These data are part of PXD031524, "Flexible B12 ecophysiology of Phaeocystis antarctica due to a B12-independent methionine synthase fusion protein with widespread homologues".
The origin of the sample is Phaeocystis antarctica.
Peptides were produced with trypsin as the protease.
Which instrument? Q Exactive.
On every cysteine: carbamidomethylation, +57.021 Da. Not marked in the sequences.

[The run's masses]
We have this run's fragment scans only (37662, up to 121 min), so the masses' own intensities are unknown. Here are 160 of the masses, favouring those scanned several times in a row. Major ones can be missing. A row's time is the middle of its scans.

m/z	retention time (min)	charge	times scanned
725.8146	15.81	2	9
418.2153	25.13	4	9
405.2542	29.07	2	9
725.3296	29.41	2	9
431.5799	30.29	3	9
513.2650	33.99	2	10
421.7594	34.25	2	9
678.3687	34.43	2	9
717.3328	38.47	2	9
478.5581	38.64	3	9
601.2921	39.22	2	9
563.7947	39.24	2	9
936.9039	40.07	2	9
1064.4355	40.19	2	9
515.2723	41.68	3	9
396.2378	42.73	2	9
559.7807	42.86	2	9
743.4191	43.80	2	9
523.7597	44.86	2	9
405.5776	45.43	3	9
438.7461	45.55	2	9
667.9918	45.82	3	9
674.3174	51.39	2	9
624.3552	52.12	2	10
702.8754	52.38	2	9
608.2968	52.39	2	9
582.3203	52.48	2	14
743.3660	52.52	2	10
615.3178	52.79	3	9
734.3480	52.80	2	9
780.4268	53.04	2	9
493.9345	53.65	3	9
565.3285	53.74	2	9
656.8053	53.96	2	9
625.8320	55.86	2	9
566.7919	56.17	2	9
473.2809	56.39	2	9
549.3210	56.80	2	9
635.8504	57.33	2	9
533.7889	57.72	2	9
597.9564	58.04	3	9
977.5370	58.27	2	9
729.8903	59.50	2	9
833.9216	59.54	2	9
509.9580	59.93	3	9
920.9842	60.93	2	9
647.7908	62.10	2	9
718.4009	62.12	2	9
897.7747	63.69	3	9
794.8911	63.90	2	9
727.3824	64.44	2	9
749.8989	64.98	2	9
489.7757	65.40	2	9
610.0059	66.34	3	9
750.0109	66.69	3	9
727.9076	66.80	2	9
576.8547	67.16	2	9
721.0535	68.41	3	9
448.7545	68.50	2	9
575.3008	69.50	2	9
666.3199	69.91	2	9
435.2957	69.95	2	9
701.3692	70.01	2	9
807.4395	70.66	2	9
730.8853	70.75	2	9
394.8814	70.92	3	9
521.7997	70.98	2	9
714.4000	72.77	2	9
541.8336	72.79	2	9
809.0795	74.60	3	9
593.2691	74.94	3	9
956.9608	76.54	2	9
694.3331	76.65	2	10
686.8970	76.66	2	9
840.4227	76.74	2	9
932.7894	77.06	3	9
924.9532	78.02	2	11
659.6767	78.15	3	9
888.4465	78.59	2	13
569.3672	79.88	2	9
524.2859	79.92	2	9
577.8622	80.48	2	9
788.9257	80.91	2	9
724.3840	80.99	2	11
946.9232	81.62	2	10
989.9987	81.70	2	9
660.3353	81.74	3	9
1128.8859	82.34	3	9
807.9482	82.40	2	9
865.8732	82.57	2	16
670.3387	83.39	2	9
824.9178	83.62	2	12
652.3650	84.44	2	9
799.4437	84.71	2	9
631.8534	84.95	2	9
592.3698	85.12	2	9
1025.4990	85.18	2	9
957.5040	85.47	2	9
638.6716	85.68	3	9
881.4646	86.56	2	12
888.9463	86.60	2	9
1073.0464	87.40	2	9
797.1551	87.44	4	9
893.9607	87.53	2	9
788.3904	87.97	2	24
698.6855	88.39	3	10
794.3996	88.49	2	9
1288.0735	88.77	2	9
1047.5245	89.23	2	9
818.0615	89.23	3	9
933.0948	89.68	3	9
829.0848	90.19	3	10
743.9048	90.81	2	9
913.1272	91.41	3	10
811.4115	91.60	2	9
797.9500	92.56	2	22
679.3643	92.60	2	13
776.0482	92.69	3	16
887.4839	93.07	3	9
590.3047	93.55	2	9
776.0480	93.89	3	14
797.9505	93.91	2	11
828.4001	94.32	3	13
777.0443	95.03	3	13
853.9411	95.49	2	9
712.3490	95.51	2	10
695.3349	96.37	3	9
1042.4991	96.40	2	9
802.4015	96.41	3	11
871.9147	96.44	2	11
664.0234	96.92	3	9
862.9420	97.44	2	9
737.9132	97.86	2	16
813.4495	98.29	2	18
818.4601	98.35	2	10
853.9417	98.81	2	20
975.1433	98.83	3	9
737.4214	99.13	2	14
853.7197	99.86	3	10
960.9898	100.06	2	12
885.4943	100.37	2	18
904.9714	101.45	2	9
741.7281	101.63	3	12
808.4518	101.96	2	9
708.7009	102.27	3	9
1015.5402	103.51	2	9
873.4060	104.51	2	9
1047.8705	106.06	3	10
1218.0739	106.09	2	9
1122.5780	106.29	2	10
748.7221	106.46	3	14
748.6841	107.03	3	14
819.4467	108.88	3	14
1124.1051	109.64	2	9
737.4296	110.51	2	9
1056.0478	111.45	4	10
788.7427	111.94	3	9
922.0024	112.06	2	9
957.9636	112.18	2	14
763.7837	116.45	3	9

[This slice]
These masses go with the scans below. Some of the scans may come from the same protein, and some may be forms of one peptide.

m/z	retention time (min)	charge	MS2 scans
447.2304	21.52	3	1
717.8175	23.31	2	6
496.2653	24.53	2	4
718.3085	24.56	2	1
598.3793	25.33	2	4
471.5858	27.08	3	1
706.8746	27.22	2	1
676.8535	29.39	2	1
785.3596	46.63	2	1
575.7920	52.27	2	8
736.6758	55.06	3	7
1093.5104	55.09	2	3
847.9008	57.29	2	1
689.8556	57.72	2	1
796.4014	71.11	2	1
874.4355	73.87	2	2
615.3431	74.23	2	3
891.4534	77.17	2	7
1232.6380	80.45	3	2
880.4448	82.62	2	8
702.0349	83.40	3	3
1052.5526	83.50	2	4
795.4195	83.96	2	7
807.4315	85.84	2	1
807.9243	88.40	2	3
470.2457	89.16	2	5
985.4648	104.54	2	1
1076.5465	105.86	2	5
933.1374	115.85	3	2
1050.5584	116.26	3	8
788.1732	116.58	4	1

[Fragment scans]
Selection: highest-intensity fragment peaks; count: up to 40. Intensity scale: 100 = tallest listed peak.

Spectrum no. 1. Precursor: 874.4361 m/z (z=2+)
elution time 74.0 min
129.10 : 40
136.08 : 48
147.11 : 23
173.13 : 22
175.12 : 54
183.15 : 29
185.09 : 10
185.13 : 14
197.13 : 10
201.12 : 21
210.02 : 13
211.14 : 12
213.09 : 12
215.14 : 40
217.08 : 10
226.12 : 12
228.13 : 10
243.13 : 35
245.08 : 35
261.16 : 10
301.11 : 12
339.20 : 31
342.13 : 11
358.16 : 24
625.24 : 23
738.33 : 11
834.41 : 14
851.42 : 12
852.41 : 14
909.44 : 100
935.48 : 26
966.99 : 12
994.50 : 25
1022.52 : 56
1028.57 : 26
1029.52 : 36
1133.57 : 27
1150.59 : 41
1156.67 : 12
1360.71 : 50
Best match: GDQSPIQIGGFTSIGDR
How sure: good
Could also be: none
From: Dynactin subunit 6 (PANT1444_LOCUS11543, A0A7S0EPL1)
Matched peaks: 175.12 is y1, 852.41 is y8, 909.44 is y9, 1022.52 is y10, 1150.59 is y11, 1360.71 is y13, 301.11 is b3, 834.41 is y8-H2O, 1133.57 is y11-NH3, 228.13 is internal IGG, 339.20 is internal PIQ

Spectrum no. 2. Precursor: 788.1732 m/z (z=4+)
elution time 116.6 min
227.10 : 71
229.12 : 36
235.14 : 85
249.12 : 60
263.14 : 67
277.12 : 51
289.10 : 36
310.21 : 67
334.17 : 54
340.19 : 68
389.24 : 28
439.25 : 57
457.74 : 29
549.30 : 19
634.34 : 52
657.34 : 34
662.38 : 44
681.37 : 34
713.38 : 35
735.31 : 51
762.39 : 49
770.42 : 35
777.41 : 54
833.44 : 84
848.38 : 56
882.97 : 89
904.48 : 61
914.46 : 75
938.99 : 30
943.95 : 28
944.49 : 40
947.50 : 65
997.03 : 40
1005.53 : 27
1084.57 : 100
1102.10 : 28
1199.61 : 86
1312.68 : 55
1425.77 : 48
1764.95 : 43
Best match: ICQEFGLVPIVEPEILIDGIHDITTTAR
How sure: firm
Could also be: none
From: Fructose-bisphosphate aldolase (PANT1444_LOCUS15377, A0A7S0EZV7)
Matched peaks: 549.30 is y5, 662.38 is y6, 777.41 is y7, 914.46 is y8, 457.74 is y8++, 1084.57 is y10, 1199.61 is y11, 1312.68 is y12, 1425.77 is y13, 713.38 is y13++, 1764.95 is y16, 882.97 is y16++, 947.50 is y17++, 997.03 is y18++, 1102.10 is y20++, 735.31 is b6, 848.38 is b7, 938.99 is y17-NH3++, 227.10 is internal EP, 229.12 is internal VE, 249.12 is internal EF-CO, 277.12 is internal EF, 289.10 is internal CQ, 310.21 is internal LVP, 340.19 is internal PEI, 439.25 is internal PIVE, 681.37 is internal PEILID

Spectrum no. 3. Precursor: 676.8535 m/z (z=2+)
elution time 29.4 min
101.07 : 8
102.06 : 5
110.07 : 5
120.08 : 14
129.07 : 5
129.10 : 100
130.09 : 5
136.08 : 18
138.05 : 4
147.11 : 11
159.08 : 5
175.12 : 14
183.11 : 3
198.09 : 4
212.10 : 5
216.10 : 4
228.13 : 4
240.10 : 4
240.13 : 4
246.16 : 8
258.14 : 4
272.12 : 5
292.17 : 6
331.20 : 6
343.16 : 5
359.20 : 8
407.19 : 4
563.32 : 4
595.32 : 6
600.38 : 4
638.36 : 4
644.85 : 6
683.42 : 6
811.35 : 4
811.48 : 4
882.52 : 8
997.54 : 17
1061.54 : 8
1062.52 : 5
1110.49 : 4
Best match: YKDAQM(+15.99)QLLAR
How sure: firm
Could also be: none
From: Fructose-bisphosphate aldolase (PANT1444_LOCUS15377, A0A7S0EZV7)
Matched peaks: 175.12 is y1, 246.16 is y2, 600.38 is y5, 1061.54 is y9, 595.32 is y10++, 292.17 is b2, 407.19 is b3, 683.42 is y6-CH4SO, 811.48 is y7-CH4SO, 882.52 is y8-CH4SO, 997.54 is y9-CH4SO, 563.32 is y10-CH4SO++, 644.85 is precursor-CH4SO++, 101.07 is Imm-Q, 136.08 is Imm-Y

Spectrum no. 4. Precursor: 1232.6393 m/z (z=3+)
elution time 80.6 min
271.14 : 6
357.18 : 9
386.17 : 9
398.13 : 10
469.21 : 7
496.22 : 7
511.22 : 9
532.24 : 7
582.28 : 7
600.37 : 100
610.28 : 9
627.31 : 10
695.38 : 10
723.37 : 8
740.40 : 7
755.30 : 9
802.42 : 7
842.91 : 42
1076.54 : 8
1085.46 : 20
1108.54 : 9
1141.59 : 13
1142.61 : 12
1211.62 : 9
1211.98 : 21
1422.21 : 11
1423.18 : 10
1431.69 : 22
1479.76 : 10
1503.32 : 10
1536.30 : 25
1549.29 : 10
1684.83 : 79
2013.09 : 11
Best match: LQDNGVLLEGSLLKPSM(+15.99)TVPGVECPDKSDPATIAK
How sure: good
Could also be: none
From: Fructose-bisphosphate aldolase (PANT1444_LOCUS15377, A0A7S0EZV7)
Matched peaks: 600.37 is y6, 802.42 is y8, 1142.61 is y11, 1431.69 is y13, 1684.83 is y16, 842.91 is y16++, 1108.54 is y21++, 1422.21 is y27++, 357.18 is b3, 627.31 is b6, 740.40 is b7, 1076.54 is y21-CH4SO++, 511.22 is b5-NH3, 610.28 is b6-NH3, 723.37 is b7-NH3, 271.14 is internal NGV, 386.17 is internal DNGV, 532.24 is internal PSM(+15.99)TV

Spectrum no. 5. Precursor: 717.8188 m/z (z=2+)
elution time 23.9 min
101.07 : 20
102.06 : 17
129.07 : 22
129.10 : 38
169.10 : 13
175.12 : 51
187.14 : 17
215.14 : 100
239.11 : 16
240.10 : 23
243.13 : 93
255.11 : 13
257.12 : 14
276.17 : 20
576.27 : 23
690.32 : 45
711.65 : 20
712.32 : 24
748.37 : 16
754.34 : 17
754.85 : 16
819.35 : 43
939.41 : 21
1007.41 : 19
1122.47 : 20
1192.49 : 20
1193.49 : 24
Best match: LEANGMENSEANR
How sure: firm
Could also be: none
From: Fructose-bisphosphate aldolase (PANT1444_LOCUS15377, A0A7S0EZV7)
Matched peaks: 175.12 is y1, 576.27 is y5, 690.32 is y6, 819.35 is y7, 1007.41 is y9, 1192.49 is y11, 243.13 is b2, 215.14 is a2, 102.06 is Imm-E, 1193.49 is y11 isotope

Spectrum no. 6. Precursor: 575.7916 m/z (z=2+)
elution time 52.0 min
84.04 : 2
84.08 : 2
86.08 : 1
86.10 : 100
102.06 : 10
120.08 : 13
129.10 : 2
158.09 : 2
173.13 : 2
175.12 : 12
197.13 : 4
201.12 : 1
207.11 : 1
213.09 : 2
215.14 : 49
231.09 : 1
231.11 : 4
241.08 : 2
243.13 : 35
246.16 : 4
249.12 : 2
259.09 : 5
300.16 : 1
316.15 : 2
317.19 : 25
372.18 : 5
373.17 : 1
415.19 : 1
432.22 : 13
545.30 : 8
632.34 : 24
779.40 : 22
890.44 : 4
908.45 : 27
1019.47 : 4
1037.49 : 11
Best match: no confident match

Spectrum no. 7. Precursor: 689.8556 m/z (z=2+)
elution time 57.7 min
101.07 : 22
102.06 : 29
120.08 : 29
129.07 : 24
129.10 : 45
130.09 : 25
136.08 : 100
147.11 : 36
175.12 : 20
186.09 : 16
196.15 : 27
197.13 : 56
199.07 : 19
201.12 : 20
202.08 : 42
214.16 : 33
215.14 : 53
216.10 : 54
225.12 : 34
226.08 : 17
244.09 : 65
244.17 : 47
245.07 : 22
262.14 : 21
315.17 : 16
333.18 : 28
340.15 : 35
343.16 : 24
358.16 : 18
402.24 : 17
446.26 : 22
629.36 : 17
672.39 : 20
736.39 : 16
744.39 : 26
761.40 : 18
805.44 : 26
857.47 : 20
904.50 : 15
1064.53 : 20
Best match: SNICVIDITSTR
How sure: good
Could also be: none
From: aspartate kinase (PANT1444_LOCUS13480, A0A7S0EUU4)
Matched peaks: 175.12 is y1, 805.44 is y7, 904.50 is y8, 1064.53 is y9, 202.08 is b2, 315.17 is b3
Probably co-isolated: ELDYLDGAVSAPK, 2+, precursor 689.35. Ions: 147.11 is y1, 244.17 is y2, 358.16 is b3, 402.24 is y4, 629.36 is y7, 744.39 is y8, 857.47 is y9

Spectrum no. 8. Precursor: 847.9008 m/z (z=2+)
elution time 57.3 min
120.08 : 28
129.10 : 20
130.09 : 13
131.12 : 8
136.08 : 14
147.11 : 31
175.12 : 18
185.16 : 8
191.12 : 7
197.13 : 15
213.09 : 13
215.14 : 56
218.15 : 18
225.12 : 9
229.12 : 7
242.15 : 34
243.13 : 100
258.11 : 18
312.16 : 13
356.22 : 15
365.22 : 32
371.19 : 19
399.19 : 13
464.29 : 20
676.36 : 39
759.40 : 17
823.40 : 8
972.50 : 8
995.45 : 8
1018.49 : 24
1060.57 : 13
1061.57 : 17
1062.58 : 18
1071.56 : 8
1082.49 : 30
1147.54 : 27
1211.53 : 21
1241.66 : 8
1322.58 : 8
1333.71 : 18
Best match: LELQESGDM(+15.99)PDVFAK
How sure: firm
Could also be: none
From: FACT complex subunit SSRP1 (PANT1444_LOCUS3342, A0A7S0E5U4)
Matched peaks: 147.11 is y1, 218.15 is y2, 365.22 is y3, 464.29 is y4, 676.36 is y6, 823.40 is y7, 995.45 is y9, 1082.49 is y10, 1211.53 is y11, 243.13 is b2, 356.22 is b3, 129.10 is y1-H2O, 130.09 is y1-NH3, 759.40 is y7-CH4SO, 1018.49 is y10-CH4SO, 225.12 is b2-H2O, 215.14 is a2, 213.09 is internal PD, 242.15 is internal LQ, 258.11 is internal QE, 312.16 is internal PDV, 371.19 is internal ELQ, 120.08 is Imm-F

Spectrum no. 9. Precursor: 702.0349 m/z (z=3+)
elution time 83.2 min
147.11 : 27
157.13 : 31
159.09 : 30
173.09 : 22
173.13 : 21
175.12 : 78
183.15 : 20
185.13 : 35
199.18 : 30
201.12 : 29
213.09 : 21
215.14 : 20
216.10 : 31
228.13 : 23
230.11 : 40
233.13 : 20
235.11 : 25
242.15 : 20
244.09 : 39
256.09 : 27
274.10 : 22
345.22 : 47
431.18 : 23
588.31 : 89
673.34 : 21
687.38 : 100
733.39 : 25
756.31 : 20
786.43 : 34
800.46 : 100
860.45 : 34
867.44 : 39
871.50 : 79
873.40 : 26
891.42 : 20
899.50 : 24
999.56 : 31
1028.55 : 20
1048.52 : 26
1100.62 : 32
Best match: AGDGTTTSTVLTQALVNEGLR
How sure: firm
Could also be: none
From: Uncharacterized protein (PANT1444_LOCUS16853, A0A7S0F3G3)
Matched peaks: 175.12 is y1, 345.22 is y3, 588.31 is y5, 687.38 is y6, 800.46 is y7, 871.50 is y8, 999.56 is y9, 1100.62 is y10, 244.09 is b3, 891.42 is b10, 873.40 is b10-H2O, 216.10 is a3, 157.13 is internal AL-CO, 173.13 is internal TV-CO, 185.13 is internal AL, 201.12 is internal TV, 215.14 is internal LT, 230.11 is internal TQ, 256.09 is internal DGT-H2O, 274.10 is internal DGT

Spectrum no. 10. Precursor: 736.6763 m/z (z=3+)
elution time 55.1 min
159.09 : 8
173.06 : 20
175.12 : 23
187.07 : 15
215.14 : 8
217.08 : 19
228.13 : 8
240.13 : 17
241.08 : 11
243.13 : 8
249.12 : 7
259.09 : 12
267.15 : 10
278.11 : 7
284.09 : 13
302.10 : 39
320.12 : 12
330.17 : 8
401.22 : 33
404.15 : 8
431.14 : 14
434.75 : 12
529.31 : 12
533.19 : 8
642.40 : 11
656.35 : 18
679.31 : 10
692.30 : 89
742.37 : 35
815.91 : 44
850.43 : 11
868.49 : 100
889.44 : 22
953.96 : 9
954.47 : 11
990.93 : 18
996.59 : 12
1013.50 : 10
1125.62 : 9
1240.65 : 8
Best match: unidentified

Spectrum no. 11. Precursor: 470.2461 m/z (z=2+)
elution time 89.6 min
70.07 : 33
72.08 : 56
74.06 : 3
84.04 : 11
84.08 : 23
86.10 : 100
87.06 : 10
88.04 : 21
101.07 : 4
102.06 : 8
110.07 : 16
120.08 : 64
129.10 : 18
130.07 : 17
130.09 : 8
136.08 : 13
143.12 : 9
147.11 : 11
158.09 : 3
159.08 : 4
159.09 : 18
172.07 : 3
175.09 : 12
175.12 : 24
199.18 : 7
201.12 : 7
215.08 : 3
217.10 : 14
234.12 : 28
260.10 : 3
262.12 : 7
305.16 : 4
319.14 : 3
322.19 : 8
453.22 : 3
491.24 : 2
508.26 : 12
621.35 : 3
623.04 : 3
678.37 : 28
Best match: NFGIWFR
How sure: firm
Could also be: none
From: Large ribosomal subunit protein eL20 domain-containing protein (PANT1444_LOCUS13721, A0A7S0HMV8)
Matched peaks: 175.12 is y1, 322.19 is y2, 508.26 is y3, 621.35 is y4, 678.37 is y5, 262.12 is b2, 319.14 is b3, 158.09 is y1-NH3, 305.16 is y2-NH3, 491.24 is y3-NH3, 87.06 is a1, 234.12 is a2, 86.10 is Imm-L/I, 120.08 is Imm-F, 159.09 is Imm-W

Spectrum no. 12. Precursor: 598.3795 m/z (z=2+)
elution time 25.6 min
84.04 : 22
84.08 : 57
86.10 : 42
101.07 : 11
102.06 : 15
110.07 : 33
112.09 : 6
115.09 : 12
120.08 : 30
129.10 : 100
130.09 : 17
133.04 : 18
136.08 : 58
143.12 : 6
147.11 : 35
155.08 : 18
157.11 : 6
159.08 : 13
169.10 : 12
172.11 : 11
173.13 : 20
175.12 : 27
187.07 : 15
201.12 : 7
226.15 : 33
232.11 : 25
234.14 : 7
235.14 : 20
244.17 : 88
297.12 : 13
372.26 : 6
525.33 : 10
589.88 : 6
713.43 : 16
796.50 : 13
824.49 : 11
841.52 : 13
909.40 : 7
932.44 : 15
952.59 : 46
Best match: ASKAAKAPVKPK
How sure: good
Could also be: none
From: Uncharacterized protein (PANT1444_LOCUS16816, A0A7S0F3K4)
Matched peaks: 147.11 is y1, 244.17 is y2, 372.26 is y3, 159.08 is b2, 824.49 is b9, 952.59 is b10, 525.33 is b11++, 129.10 is y1-H2O, 130.09 is y1-NH3, 226.15 is y2-H2O, 796.50 is a9, 589.88 is precursor-NH3++, 84.08 is Imm-K-NH3

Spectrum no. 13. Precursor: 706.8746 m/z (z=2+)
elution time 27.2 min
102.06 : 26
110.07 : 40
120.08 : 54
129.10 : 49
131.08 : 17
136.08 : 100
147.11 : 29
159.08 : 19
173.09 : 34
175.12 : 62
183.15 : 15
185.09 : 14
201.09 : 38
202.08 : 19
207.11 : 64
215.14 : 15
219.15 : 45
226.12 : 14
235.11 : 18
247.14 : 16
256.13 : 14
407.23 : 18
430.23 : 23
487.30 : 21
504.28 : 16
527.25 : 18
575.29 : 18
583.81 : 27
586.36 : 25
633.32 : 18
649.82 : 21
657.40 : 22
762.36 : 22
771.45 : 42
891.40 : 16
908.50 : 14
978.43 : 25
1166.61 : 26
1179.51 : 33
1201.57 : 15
Best match: FVSNGHNAVALQR
How sure: firm
Could also be: none
From: Uncharacterized protein (PANT1444_LOCUS16853, A0A7S0F3G3)
Matched peaks: 175.12 is y1, 487.30 is y4, 586.36 is y5, 657.40 is y6, 771.45 is y7, 908.50 is y8, 1166.61 is y11, 583.81 is y11++, 247.14 is b2, 575.29 is y11-NH3++, 219.15 is a2, 110.07 is Imm-H, 120.08 is Imm-F

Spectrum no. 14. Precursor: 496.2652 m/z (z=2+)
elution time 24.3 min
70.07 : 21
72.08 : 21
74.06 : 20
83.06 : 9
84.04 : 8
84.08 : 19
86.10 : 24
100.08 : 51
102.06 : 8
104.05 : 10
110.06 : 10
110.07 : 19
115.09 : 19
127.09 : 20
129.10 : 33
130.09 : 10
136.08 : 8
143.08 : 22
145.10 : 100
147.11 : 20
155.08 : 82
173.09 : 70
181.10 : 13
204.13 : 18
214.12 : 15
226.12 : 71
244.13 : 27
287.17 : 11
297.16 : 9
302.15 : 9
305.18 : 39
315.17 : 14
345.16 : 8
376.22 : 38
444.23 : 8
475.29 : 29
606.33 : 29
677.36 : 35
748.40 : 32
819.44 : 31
Best match: ATAAAMVATGK
How sure: firm
Could also be: none
From: Fructose-bisphosphate aldolase (PANT1444_LOCUS15377, A0A7S0EZV7)
Matched peaks: 147.11 is y1, 204.13 is y2, 305.18 is y3, 376.22 is y4, 475.29 is y5, 606.33 is y6, 677.36 is y7, 748.40 is y8, 819.44 is y9, 173.09 is b2, 244.13 is b3, 315.17 is b4, 129.10 is y1-H2O, 130.09 is y1-NH3, 287.17 is y3-H2O, 155.08 is b2-H2O, 226.12 is b3-H2O, 297.16 is b4-H2O, 145.10 is a2, 115.09 is internal AA-CO, 143.08 is internal AA, 214.12 is internal AAA, 302.15 is internal AMV, 345.16 is internal AAAM, 72.08 is Imm-V, 74.06 is Imm-T, 84.08 is Imm-K-NH3, 104.05 is Imm-M

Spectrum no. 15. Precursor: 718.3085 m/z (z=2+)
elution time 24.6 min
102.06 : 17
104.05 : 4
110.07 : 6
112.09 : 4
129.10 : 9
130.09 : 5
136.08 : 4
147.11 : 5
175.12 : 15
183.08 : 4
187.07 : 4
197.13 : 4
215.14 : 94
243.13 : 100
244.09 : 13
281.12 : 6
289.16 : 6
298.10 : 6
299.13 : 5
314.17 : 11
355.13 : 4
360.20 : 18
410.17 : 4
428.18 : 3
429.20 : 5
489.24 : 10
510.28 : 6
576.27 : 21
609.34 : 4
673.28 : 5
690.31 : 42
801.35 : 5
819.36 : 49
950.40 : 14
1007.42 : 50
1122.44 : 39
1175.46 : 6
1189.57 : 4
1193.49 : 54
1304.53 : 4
Against scan 5, the neutral mass is about 0.98 Da heavier. Recurring here: scan 5's b2, y1, y5, y6, y7 and y9. Shifted by that mass: that scan's y11 to 1193.49.
Best match: LEAN(+0.98)GMENSEANR
How sure: firm
Could also be: none
From: Fructose-bisphosphate aldolase (PANT1444_LOCUS15377, A0A7S0EZV7)
Matched peaks: 175.12 is y1, 289.16 is y2, 360.20 is y3, 489.24 is y4, 576.27 is y5, 690.31 is y6, 819.36 is y7, 950.40 is y8, 1007.42 is y9, 1122.44 is y10, 1193.49 is y11, 243.13 is b2, 314.17 is b3, 429.20 is b4, 673.28 is y6-NH3, 801.35 is y7-H2O, 1175.46 is y11-H2O, 215.14 is a2, 187.07 is internal AN(+0.98), 244.09 is internal EN, 102.06 is Imm-E, 104.05 is Imm-M, 112.09 is Imm-R-NH3

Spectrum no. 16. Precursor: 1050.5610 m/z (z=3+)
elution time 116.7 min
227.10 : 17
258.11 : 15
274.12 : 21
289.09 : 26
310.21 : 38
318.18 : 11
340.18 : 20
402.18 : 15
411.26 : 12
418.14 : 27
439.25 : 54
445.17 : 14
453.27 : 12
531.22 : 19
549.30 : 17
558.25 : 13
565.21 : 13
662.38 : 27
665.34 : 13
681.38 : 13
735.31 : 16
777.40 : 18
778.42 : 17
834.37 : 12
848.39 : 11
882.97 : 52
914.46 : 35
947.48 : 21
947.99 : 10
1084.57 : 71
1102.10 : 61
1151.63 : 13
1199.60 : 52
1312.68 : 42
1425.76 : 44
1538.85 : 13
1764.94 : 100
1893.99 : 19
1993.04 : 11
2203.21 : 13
The same neutral mass as scan 2, at another charge and at about the same time. The peaks in common include scan 2's y8, y10, y11, y12, y13, y16, y16++ and y20++.
Best match: ICQEFGLVPIVEPEILIDGIHDITTTAR
How sure: firm
Could also be: none
From: Fructose-bisphosphate aldolase (PANT1444_LOCUS15377, A0A7S0EZV7)
Matched peaks: 549.30 is y5, 662.38 is y6, 777.40 is y7, 914.46 is y8, 1084.57 is y10, 1199.60 is y11, 1312.68 is y12, 1425.76 is y13, 1538.85 is y14, 1764.94 is y16, 882.97 is y16++, 1893.99 is y17, 1993.04 is y18, 2203.21 is y20, 1102.10 is y20++, 1151.63 is y21++, 274.12 is b2, 402.18 is b3, 531.22 is b4, 735.31 is b6, 848.39 is b7, 227.10 is internal EP, 258.11 is internal QE, 289.09 is internal CQ, 310.21 is internal LVP, 318.18 is internal FGL, 340.18 is internal PEI, 418.14 is internal CQE, 439.25 is internal PIVE, 453.27 is internal PEIL, 565.21 is internal CQEF, 665.34 is internal PIVEPE, 681.38 is internal PEILID

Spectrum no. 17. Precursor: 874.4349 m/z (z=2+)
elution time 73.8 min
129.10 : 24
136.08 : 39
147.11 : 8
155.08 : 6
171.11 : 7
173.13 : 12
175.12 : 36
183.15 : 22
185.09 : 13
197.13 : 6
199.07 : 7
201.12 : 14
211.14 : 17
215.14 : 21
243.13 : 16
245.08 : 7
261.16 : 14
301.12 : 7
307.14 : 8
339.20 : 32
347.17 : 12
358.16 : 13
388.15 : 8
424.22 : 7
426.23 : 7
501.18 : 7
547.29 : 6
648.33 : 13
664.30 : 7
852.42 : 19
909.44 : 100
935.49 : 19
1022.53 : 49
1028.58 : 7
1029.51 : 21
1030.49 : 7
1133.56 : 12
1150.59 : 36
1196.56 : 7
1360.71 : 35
The same precursor as scan 1 and at about the same time. Shared peaks include that scan's b3, y1, y8, y9, y10, y11 and y13.
Best match: GDQSPIQIGGFTSIGDR
How sure: firm
Could also be: none
From: Dynactin subunit 6 (PANT1444_LOCUS11543, A0A7S0EPL1)
Matched peaks: 175.12 is y1, 347.17 is y3, 547.29 is y5, 648.33 is y6, 852.42 is y8, 909.44 is y9, 1022.53 is y10, 1150.59 is y11, 1360.71 is y13, 301.12 is b3, 388.15 is b4, 1133.56 is y11-NH3, 171.11 is internal IG, 173.13 is internal SI-CO, 183.15 is internal PI-CO, 185.09 is internal SP, 201.12 is internal SI, 211.14 is internal PI, 339.20 is internal PIQ, 426.23 is internal QSPI

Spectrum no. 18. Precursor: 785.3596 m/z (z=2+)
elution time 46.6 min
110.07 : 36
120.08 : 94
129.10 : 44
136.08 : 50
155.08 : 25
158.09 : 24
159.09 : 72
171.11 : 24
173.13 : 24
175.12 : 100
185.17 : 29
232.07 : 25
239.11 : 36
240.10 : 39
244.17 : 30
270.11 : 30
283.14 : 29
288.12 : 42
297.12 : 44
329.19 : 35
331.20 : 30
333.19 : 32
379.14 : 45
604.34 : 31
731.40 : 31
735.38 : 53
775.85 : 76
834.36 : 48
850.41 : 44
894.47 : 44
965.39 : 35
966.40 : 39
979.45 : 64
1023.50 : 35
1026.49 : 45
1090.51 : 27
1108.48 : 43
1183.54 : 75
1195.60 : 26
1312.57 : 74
Best match: ATDVCEYSVEQIR
How sure: good
Could also be: none
From: 3-isopropylmalate dehydrogenase (PANT1444_LOCUS9131, A0A7S0EIB8)
Matched peaks: 175.12 is y1, 731.40 is y6, 894.47 is y7, 1183.54 is y9, 288.12 is b3, 158.09 is y1-NH3, 155.08 is b2-H2O, 270.11 is b3-H2O, 136.08 is Imm-Y

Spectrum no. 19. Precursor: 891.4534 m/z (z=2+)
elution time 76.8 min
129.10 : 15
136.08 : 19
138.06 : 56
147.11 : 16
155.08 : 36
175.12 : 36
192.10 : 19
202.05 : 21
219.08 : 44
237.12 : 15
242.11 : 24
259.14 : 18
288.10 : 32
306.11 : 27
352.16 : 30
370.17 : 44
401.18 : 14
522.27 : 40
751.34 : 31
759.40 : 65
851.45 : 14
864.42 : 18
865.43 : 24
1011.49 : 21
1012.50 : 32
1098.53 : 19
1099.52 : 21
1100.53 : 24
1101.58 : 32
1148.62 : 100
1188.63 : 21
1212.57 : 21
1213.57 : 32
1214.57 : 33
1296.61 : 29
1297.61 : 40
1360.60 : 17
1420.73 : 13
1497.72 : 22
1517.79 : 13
Best match: YTPGSQPSIEESLFVK
How sure: good
Could also be: none
From: Fructose-bisphosphate aldolase (PANT1444_LOCUS15377, A0A7S0EZV7)
Matched peaks: 147.11 is y1, 851.45 is y7, 1148.62 is y10, 1420.73 is y13, 1517.79 is y14, 759.40 is y14++, 129.10 is y1-H2O, 401.18 is b4-H2O, 237.12 is a2, 242.11 is internal PGS, 370.17 is internal PGSQ, 136.08 is Imm-Y

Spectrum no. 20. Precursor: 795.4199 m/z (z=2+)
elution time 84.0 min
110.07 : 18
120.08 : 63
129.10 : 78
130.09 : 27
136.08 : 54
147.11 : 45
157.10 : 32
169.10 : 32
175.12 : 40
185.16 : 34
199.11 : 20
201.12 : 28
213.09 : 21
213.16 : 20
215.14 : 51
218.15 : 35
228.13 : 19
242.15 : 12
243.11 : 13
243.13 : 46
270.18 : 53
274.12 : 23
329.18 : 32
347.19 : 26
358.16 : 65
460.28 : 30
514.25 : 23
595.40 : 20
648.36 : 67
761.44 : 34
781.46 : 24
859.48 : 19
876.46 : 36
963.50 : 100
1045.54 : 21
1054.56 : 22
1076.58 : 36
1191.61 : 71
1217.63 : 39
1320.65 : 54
Best match: GVIEDLSDISTIEAK
How sure: firm
Could also be: none
From: aspartate kinase (PANT1444_LOCUS13480, A0A7S0EUU4)
Matched peaks: 147.11 is y1, 218.15 is y2, 347.19 is y3, 460.28 is y4, 648.36 is y6, 761.44 is y7, 876.46 is y8, 963.50 is y9, 1076.58 is y10, 1191.61 is y11, 1320.65 is y12, 157.10 is b2, 270.18 is b3, 514.25 is b5, 130.09 is y1-NH3, 201.12 is y2-NH3, 329.18 is y3-H2O, 129.10 is a2, 185.16 is internal VI-CO, 213.16 is internal VI, 215.14 is internal TI, 243.13 is internal IE, 358.16 is internal IED

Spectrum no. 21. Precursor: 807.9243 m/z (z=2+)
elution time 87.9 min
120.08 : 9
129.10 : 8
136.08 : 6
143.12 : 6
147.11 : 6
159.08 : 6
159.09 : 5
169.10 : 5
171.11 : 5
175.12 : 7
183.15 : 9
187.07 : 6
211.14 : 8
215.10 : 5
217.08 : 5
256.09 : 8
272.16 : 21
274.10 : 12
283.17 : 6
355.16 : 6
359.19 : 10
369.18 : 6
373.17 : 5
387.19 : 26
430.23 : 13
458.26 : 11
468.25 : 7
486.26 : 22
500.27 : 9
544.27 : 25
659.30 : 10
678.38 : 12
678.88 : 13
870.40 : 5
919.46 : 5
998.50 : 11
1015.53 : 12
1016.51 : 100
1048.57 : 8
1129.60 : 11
Best match: VDTGLIPLFN(+0.98)GGPGEK
How sure: firm
Could also be: none
From: Fructose-bisphosphate aldolase (PANT1444_LOCUS15377, A0A7S0EZV7)
Matched peaks: 147.11 is y1, 430.23 is y4, 544.27 is y6, 659.30 is y7, 919.46 is y9, 1016.51 is y10, 215.10 is b2, 373.17 is b4, 486.26 is b5, 129.10 is y1-H2O, 998.50 is y10-H2O, 355.16 is b4-H2O, 468.25 is b5-H2O, 678.38 is b7-H2O, 458.26 is a5, 143.12 is internal GL-CO, 159.08 is internal TG, 171.11 is internal GL, 183.15 is internal IP-CO, 187.07 is internal GE, 211.14 is internal IP, 217.08 is internal DT, 256.09 is internal DTG-H2O, 272.16 is internal TGL, 274.10 is internal DTG, 387.19 is internal DTGL, 120.08 is Imm-F

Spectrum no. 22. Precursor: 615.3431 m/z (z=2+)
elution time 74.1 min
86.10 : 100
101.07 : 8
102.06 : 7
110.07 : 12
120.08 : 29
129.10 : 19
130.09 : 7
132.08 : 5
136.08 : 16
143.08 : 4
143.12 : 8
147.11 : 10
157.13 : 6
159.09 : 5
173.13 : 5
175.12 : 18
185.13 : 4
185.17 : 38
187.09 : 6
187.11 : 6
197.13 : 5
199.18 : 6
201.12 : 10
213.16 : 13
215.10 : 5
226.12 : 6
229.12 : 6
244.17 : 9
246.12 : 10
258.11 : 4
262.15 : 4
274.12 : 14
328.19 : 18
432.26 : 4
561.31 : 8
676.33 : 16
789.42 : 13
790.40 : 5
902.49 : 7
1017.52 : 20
Best match: IVDRAMQQLR
How sure: good
Could also be: none
From: ABC transporter domain-containing protein (PANT1444_LOCUS7883, A0A7S0EGL6)
Matched peaks: 175.12 is y1, 902.49 is y7, 1017.52 is y8, 213.16 is b2, 328.19 is b3, 185.17 is a2, 187.11 is internal VD-CO, 215.10 is internal VD, 86.10 is Imm-L/I, 101.07 is Imm-Q

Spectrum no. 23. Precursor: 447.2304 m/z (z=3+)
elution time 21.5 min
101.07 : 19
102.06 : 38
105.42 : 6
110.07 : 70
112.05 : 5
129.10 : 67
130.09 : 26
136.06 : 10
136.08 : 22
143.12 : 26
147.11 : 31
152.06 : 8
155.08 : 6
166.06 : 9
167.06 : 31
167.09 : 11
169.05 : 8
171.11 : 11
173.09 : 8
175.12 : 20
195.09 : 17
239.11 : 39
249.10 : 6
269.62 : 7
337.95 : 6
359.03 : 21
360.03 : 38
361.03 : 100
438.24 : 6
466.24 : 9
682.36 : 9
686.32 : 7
Best match: none found

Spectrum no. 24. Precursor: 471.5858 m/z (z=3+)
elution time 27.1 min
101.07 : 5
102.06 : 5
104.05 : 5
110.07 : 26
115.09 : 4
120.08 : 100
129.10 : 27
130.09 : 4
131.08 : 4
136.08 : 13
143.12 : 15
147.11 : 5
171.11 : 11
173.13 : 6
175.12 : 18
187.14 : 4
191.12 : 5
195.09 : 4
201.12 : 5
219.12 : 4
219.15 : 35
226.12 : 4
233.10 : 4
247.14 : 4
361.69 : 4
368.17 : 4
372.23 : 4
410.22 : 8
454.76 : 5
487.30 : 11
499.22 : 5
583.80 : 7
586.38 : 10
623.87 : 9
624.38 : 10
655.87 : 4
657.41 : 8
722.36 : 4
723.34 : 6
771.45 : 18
The same neutral mass as scan 13, in a different charge state and at about the same time. Recurring here: that scan's b2, y1, y4, y6, y7 and y11++.
Best match: FVSNGHNAVALQR
How sure: firm
Could also be: none
From: Uncharacterized protein (PANT1444_LOCUS16853, A0A7S0F3G3)
Matched peaks: 175.12 is y1, 487.30 is y4, 657.41 is y6, 771.45 is y7, 454.76 is y8++, 583.80 is y11++, 247.14 is b2, 219.15 is a2, 143.12 is internal AV-CO, 171.11 is internal AV, 195.09 is internal GH, 101.07 is Imm-Q, 110.07 is Imm-H, 120.08 is Imm-F

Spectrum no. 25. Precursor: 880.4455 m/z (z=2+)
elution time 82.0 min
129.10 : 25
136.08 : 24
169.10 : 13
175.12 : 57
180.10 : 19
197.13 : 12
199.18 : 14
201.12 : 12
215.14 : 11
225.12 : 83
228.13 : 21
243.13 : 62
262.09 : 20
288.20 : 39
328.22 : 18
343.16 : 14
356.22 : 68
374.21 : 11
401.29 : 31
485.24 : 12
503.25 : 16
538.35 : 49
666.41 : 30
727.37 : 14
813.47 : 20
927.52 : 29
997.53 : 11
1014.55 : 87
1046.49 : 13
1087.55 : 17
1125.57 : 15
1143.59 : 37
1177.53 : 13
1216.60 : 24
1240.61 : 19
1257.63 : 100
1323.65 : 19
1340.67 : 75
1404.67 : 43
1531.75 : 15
Best match: VQDSIEAANLWELDR as its M+1 isotope
How sure: tentative
Could also be: none
From: ABC transporter domain-containing protein (PANT1444_LOCUS7883, A0A7S0EGL6), if the peptide is right
Matched peaks: 175.12 is y1, 1087.55 is y9, 1216.60 is y10, 1531.75 is y13, 228.13 is b2, 343.16 is b3

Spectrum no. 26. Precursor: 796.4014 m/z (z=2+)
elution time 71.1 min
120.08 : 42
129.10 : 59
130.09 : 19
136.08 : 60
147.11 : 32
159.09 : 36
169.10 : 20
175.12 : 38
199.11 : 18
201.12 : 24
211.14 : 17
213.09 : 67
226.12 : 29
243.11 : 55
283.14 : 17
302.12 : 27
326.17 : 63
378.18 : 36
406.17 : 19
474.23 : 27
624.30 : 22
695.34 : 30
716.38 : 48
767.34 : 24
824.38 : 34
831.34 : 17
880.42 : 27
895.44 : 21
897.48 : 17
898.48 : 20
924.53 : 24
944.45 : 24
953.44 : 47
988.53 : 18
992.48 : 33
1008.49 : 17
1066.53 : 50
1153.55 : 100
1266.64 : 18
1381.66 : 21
Best match: WANQVFEPTWNAK as its M+1 isotope
How sure: tentative
Could also be: PAGGTRTSRSPSSSSR as its M+1 isotope - speculative
From: Glucose-6-phosphate 1-dehydrogenase (PANT1444_LOCUS2282, A0A7S0HDL4), if the peptide is right
Matched peaks (top candidate): 147.11 is y1, 716.38 is y6, 992.48 is y8, 129.10 is y1-H2O, 130.09 is y1-NH3, 201.12 is y2-NH3, 120.08 is Imm-F, 159.09 is Imm-W

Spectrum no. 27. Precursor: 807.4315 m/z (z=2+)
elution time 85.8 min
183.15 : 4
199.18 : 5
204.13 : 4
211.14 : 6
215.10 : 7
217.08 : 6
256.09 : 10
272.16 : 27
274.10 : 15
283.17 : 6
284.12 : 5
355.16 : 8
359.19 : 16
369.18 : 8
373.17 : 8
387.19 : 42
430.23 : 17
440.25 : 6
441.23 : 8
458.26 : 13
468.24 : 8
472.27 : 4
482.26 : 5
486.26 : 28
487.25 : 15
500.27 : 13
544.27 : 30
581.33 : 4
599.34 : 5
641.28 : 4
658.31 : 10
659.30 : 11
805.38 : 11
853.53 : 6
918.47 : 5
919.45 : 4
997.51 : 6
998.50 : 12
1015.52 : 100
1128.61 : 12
Relative to scan 21, this peptide measures about 0.99 Da lighter. Shared peaks include scan 21's b2, b4, b5, y4 and y6. Shifted by that mass: scan 21's y7 to 658.31, y9 to 918.47, y10 to 1015.52.
Best match: VDTGLIPLFNGGPGEK
How sure: firm
Could also be: none
From: Fructose-bisphosphate aldolase (PANT1444_LOCUS15377, A0A7S0EZV7)
Matched peaks: 430.23 is y4, 487.25 is y5, 544.27 is y6, 658.31 is y7, 805.38 is y8, 918.47 is y9, 1015.52 is y10, 1128.61 is y11, 215.10 is b2, 373.17 is b4, 486.26 is b5, 599.34 is b6, 641.28 is y7-NH3, 997.51 is y10-H2O, 998.50 is y10-NH3, 355.16 is b4-H2O, 468.24 is b5-H2O, 581.33 is b6-H2O, 458.26 is a5, 183.15 is internal IP-CO, 211.14 is internal IP, 217.08 is internal DT, 256.09 is internal DTG-H2O, 272.16 is internal TGL, 274.10 is internal DTG, 284.12 is internal PGE, 387.19 is internal DTGL

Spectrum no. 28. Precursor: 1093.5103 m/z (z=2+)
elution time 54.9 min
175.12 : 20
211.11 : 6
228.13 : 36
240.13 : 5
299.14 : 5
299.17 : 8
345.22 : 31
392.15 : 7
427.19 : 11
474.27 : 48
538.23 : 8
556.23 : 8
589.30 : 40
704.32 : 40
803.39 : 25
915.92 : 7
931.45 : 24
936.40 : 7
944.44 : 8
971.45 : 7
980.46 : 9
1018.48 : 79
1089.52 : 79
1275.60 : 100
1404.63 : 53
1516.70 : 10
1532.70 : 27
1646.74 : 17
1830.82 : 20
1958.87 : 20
Best match: VQAGPSNQEWASQVDDEGLR
How sure: firm
Could also be: none
From: aspartate kinase (PANT1444_LOCUS13480, A0A7S0EUU4)
Matched peaks: 175.12 is y1, 345.22 is y3, 474.27 is y4, 589.30 is y5, 704.32 is y6, 803.39 is y7, 931.45 is y8, 1018.48 is y9, 1089.52 is y10, 1275.60 is y11, 1404.63 is y12, 1532.70 is y13, 1646.74 is y14, 1830.82 is y16, 915.92 is y16++, 944.44 is y17++, 1958.87 is y18, 228.13 is b2, 299.17 is b3, 211.11 is b2-NH3, 299.14 is internal PSN, 427.19 is internal PSNQ, 556.23 is internal PSNQE

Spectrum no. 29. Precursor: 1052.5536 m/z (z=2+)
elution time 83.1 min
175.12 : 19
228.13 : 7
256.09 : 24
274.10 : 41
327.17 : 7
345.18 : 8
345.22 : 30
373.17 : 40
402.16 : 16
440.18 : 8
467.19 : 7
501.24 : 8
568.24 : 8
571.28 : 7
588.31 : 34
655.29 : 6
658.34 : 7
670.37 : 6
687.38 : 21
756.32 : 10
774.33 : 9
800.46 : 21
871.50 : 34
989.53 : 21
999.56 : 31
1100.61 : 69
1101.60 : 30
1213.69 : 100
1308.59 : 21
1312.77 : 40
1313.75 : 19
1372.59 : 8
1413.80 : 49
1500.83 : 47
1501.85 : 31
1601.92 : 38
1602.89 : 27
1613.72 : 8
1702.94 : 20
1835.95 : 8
Same neutral mass as scan 9, at another charge and at about the same time. Shared peaks include that scan's y1, y3, y5, y6, y7, y8, y9 and y10.
Best match: AGDGTTTSTVLTQALVNEGLR
How sure: firm
Could also be: none
From: Uncharacterized protein (PANT1444_LOCUS16853, A0A7S0F3G3)
Matched peaks: 175.12 is y1, 345.22 is y3, 588.31 is y5, 687.38 is y6, 800.46 is y7, 871.50 is y8, 999.56 is y9, 1100.61 is y10, 1213.69 is y11, 1312.77 is y12, 1413.80 is y13, 1500.83 is y14, 1702.94 is y16, 402.16 is b5, 571.28 is y5-NH3, 774.33 is b9-H2O, 256.09 is internal DGT-H2O, 274.10 is internal DGT

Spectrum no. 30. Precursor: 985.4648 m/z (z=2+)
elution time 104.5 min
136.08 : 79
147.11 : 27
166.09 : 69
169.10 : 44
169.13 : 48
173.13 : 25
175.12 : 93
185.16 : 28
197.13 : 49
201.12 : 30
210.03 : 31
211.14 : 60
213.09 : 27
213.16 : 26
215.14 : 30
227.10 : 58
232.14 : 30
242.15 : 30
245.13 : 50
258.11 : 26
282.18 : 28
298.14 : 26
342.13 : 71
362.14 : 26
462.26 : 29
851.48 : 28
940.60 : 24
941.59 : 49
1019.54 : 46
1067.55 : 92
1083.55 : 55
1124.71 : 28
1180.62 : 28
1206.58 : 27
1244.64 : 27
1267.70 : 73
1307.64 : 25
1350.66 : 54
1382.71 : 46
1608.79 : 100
Best match: VM(+15.99)DPEDSITDYLLMVGR
How sure: firm
Could also be: none
From: Translocon-associated protein subunit beta (PANT1444_LOCUS521, A0A7S0H5J1)
Matched peaks: 175.12 is y1, 232.14 is y2, 462.26 is y4, 851.48 is y7, 1067.55 is y9, 1180.62 is y10, 1382.71 is y12, 1608.79 is y14, 362.14 is b3, 298.14 is b3-CH4SO, 342.13 is internal DPE, 136.08 is Imm-Y

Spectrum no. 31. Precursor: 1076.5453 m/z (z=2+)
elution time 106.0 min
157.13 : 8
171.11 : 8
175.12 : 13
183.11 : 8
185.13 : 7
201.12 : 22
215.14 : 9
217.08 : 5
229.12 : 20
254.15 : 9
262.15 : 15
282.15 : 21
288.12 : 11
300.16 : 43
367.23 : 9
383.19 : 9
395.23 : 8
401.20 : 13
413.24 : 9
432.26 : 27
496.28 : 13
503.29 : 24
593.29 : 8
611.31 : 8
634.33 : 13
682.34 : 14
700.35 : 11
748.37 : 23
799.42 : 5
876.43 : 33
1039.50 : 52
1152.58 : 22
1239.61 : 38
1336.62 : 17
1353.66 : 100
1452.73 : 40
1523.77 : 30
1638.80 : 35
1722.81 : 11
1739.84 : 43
Best match: EVALTDAVNSLYQNMAGLSR
How sure: firm
Could also be: none
From: Large ribosomal subunit protein eL20 domain-containing protein (PANT1444_LOCUS13721, A0A7S0HMV8)
Matched peaks: 175.12 is y1, 262.15 is y2, 432.26 is y4, 503.29 is y5, 634.33 is y6, 748.37 is y7, 876.43 is y8, 1039.50 is y9, 1152.58 is y10, 1239.61 is y11, 1353.66 is y12, 1452.73 is y13, 1523.77 is y14, 1638.80 is y15, 1739.84 is y16, 229.12 is b2, 300.16 is b3, 413.24 is b4, 700.35 is b7, 799.42 is b8, 1336.62 is y12-NH3, 1722.81 is y16-NH3, 282.15 is b3-H2O, 395.23 is b4-H2O, 496.28 is b5-H2O, 611.31 is b6-H2O, 682.34 is b7-H2O, 201.12 is a2, 157.13 is internal AL-CO, 171.11 is internal VA, 185.13 is internal AL, 215.14 is internal LT, 217.08 is internal TD, 288.12 is internal TDA, 401.20 is internal ALTD

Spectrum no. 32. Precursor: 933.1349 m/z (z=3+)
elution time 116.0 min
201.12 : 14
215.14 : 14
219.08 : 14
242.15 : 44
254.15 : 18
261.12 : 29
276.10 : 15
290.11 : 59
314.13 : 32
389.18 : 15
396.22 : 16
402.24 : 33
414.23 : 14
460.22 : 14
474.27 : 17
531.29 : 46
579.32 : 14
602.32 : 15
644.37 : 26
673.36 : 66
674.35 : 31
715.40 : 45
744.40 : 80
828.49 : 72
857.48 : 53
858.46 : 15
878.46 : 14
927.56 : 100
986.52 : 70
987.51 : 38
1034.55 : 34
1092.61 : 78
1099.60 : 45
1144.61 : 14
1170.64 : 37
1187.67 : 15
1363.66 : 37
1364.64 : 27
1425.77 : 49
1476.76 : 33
Best match: TALQIDVENGCPTDLAIEIAAQDLAR
How sure: good
Could also be: none
From: Fructose-bisphosphate aldolase (PANT1444_LOCUS15377, A0A7S0EZV7)
Matched peaks: 474.27 is y4, 602.32 is y5, 673.36 is y6, 744.40 is y7, 857.48 is y8, 986.52 is y9, 1099.60 is y10, 1170.64 is y11, 414.23 is b4, 396.22 is b4-H2O, 314.13 is internal PTD

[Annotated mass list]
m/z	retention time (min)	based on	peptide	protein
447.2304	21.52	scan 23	unassigned	-
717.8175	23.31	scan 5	LEANGMENSEANR	Fructose-bisphosphate aldolase (A0A7S0EZV7)
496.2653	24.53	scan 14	ATAAAMVATGK	Fructose-bisphosphate aldolase (A0A7S0EZV7)
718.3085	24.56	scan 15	LEAN(+0.98)GMENSEANR	Fructose-bisphosphate aldolase (A0A7S0EZV7)
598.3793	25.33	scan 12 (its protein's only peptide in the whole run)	ASKAAKAPVKPK	Uncharacterized protein (A0A7S0F3K4) (rests on one peptide)
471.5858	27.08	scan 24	FVSNGHNAVALQR	Uncharacterized protein (A0A7S0F3G3)
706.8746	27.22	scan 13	FVSNGHNAVALQR	Uncharacterized protein (A0A7S0F3G3)
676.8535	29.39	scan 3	YKDAQM(+15.99)QLLAR	Fructose-bisphosphate aldolase (A0A7S0EZV7)
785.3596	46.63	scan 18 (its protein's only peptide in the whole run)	ATDVCEYSVEQIR	3-isopropylmalate dehydrogenase (A0A7S0EIB8) (rests on one peptide)
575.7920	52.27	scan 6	unassigned	-
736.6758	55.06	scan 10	unassigned	-
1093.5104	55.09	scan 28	VQAGPSNQEWASQVDDEGLR	aspartate kinase (A0A7S0EUU4)
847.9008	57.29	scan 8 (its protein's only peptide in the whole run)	LELQESGDM(+15.99)PDVFAK	FACT complex subunit SSRP1 (A0A7S0E5U4) (rests on one peptide)
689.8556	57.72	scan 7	SNICVIDITSTR	aspartate kinase (A0A7S0EUU4)
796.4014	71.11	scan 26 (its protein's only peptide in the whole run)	WANQVFEPTWNAK as its M+1 isotope (only a guess)	Glucose-6-phosphate 1-dehydrogenase (A0A7S0HDL4), if the peptide is right (rests on one peptide)
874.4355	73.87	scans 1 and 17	GDQSPIQIGGFTSIGDR	Dynactin subunit 6 (A0A7S0EPL1)
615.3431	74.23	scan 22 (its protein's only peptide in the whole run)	IVDRAMQQLR	ABC transporter domain-containing protein (A0A7S0EGL6) (rests on one peptide)
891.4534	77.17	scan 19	YTPGSQPSIEESLFVK	Fructose-bisphosphate aldolase (A0A7S0EZV7)
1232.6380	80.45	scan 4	LQDNGVLLEGSLLKPSM(+15.99)TVPGVECPDKSDPATIAK	Fructose-bisphosphate aldolase (A0A7S0EZV7)
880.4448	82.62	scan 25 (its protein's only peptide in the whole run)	VQDSIEAANLWELDR as its M+1 isotope (uncertain)	ABC transporter domain-containing protein (A0A7S0EGL6), if the peptide is right (rests on one peptide)
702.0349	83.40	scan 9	AGDGTTTSTVLTQALVNEGLR	Uncharacterized protein (A0A7S0F3G3)
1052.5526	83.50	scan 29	AGDGTTTSTVLTQALVNEGLR	Uncharacterized protein (A0A7S0F3G3)
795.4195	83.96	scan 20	GVIEDLSDISTIEAK	aspartate kinase (A0A7S0EUU4)
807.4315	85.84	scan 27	VDTGLIPLFNGGPGEK	Fructose-bisphosphate aldolase (A0A7S0EZV7)
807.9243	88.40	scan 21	VDTGLIPLFN(+0.98)GGPGEK	Fructose-bisphosphate aldolase (A0A7S0EZV7)
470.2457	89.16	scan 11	NFGIWFR	Large ribosomal subunit protein eL20 domain-containing protein (A0A7S0HMV8)
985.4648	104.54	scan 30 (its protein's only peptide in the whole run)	VM(+15.99)DPEDSITDYLLMVGR	Translocon-associated protein subunit beta (A0A7S0H5J1) (rests on one peptide)
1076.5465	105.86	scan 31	EVALTDAVNSLYQNMAGLSR	Large ribosomal subunit protein eL20 domain-containing protein (A0A7S0HMV8)
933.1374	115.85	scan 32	TALQIDVENGCPTDLAIEIAAQDLAR	Fructose-bisphosphate aldolase (A0A7S0EZV7)
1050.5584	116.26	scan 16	ICQEFGLVPIVEPEILIDGIHDITTTAR	Fructose-bisphosphate aldolase (A0A7S0EZV7)
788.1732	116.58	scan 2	ICQEFGLVPIVEPEILIDGIHDITTTAR	Fructose-bisphosphate aldolase (A0A7S0EZV7)

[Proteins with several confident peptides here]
- Scans 2, 3, 4, 5, 14, 15, 16, 19, 21, 27 and 32: 8 peptides of Fructose-bisphosphate aldolase (PANT1444_LOCUS15377, A0A7S0EZV7). These scans cover residues 20-30, 46-58, 110-125, 152-177, 181-208, 221-255, 325-335 and 347-362 of its 366 residues.
- Scans 7, 20 and 28: 3 peptides of aspartate kinase (PANT1444_LOCUS13480, A0A7S0EUU4). These scans cover residues 105-116 and 162-196 of its 289 residues.
- Scans 9, 13, 24 and 29: 2 peptides of Uncharacterized protein (PANT1444_LOCUS16853, A0A7S0F3G3). These scans cover residues 138-171 of its 610 residues.
- Scans 11 and 31: 2 peptides of Large ribosomal subunit protein eL20 domain-containing protein (PANT1444_LOCUS13721, A0A7S0HMV8). These scans cover residues 99-105 and 121-140 of its 201 residues.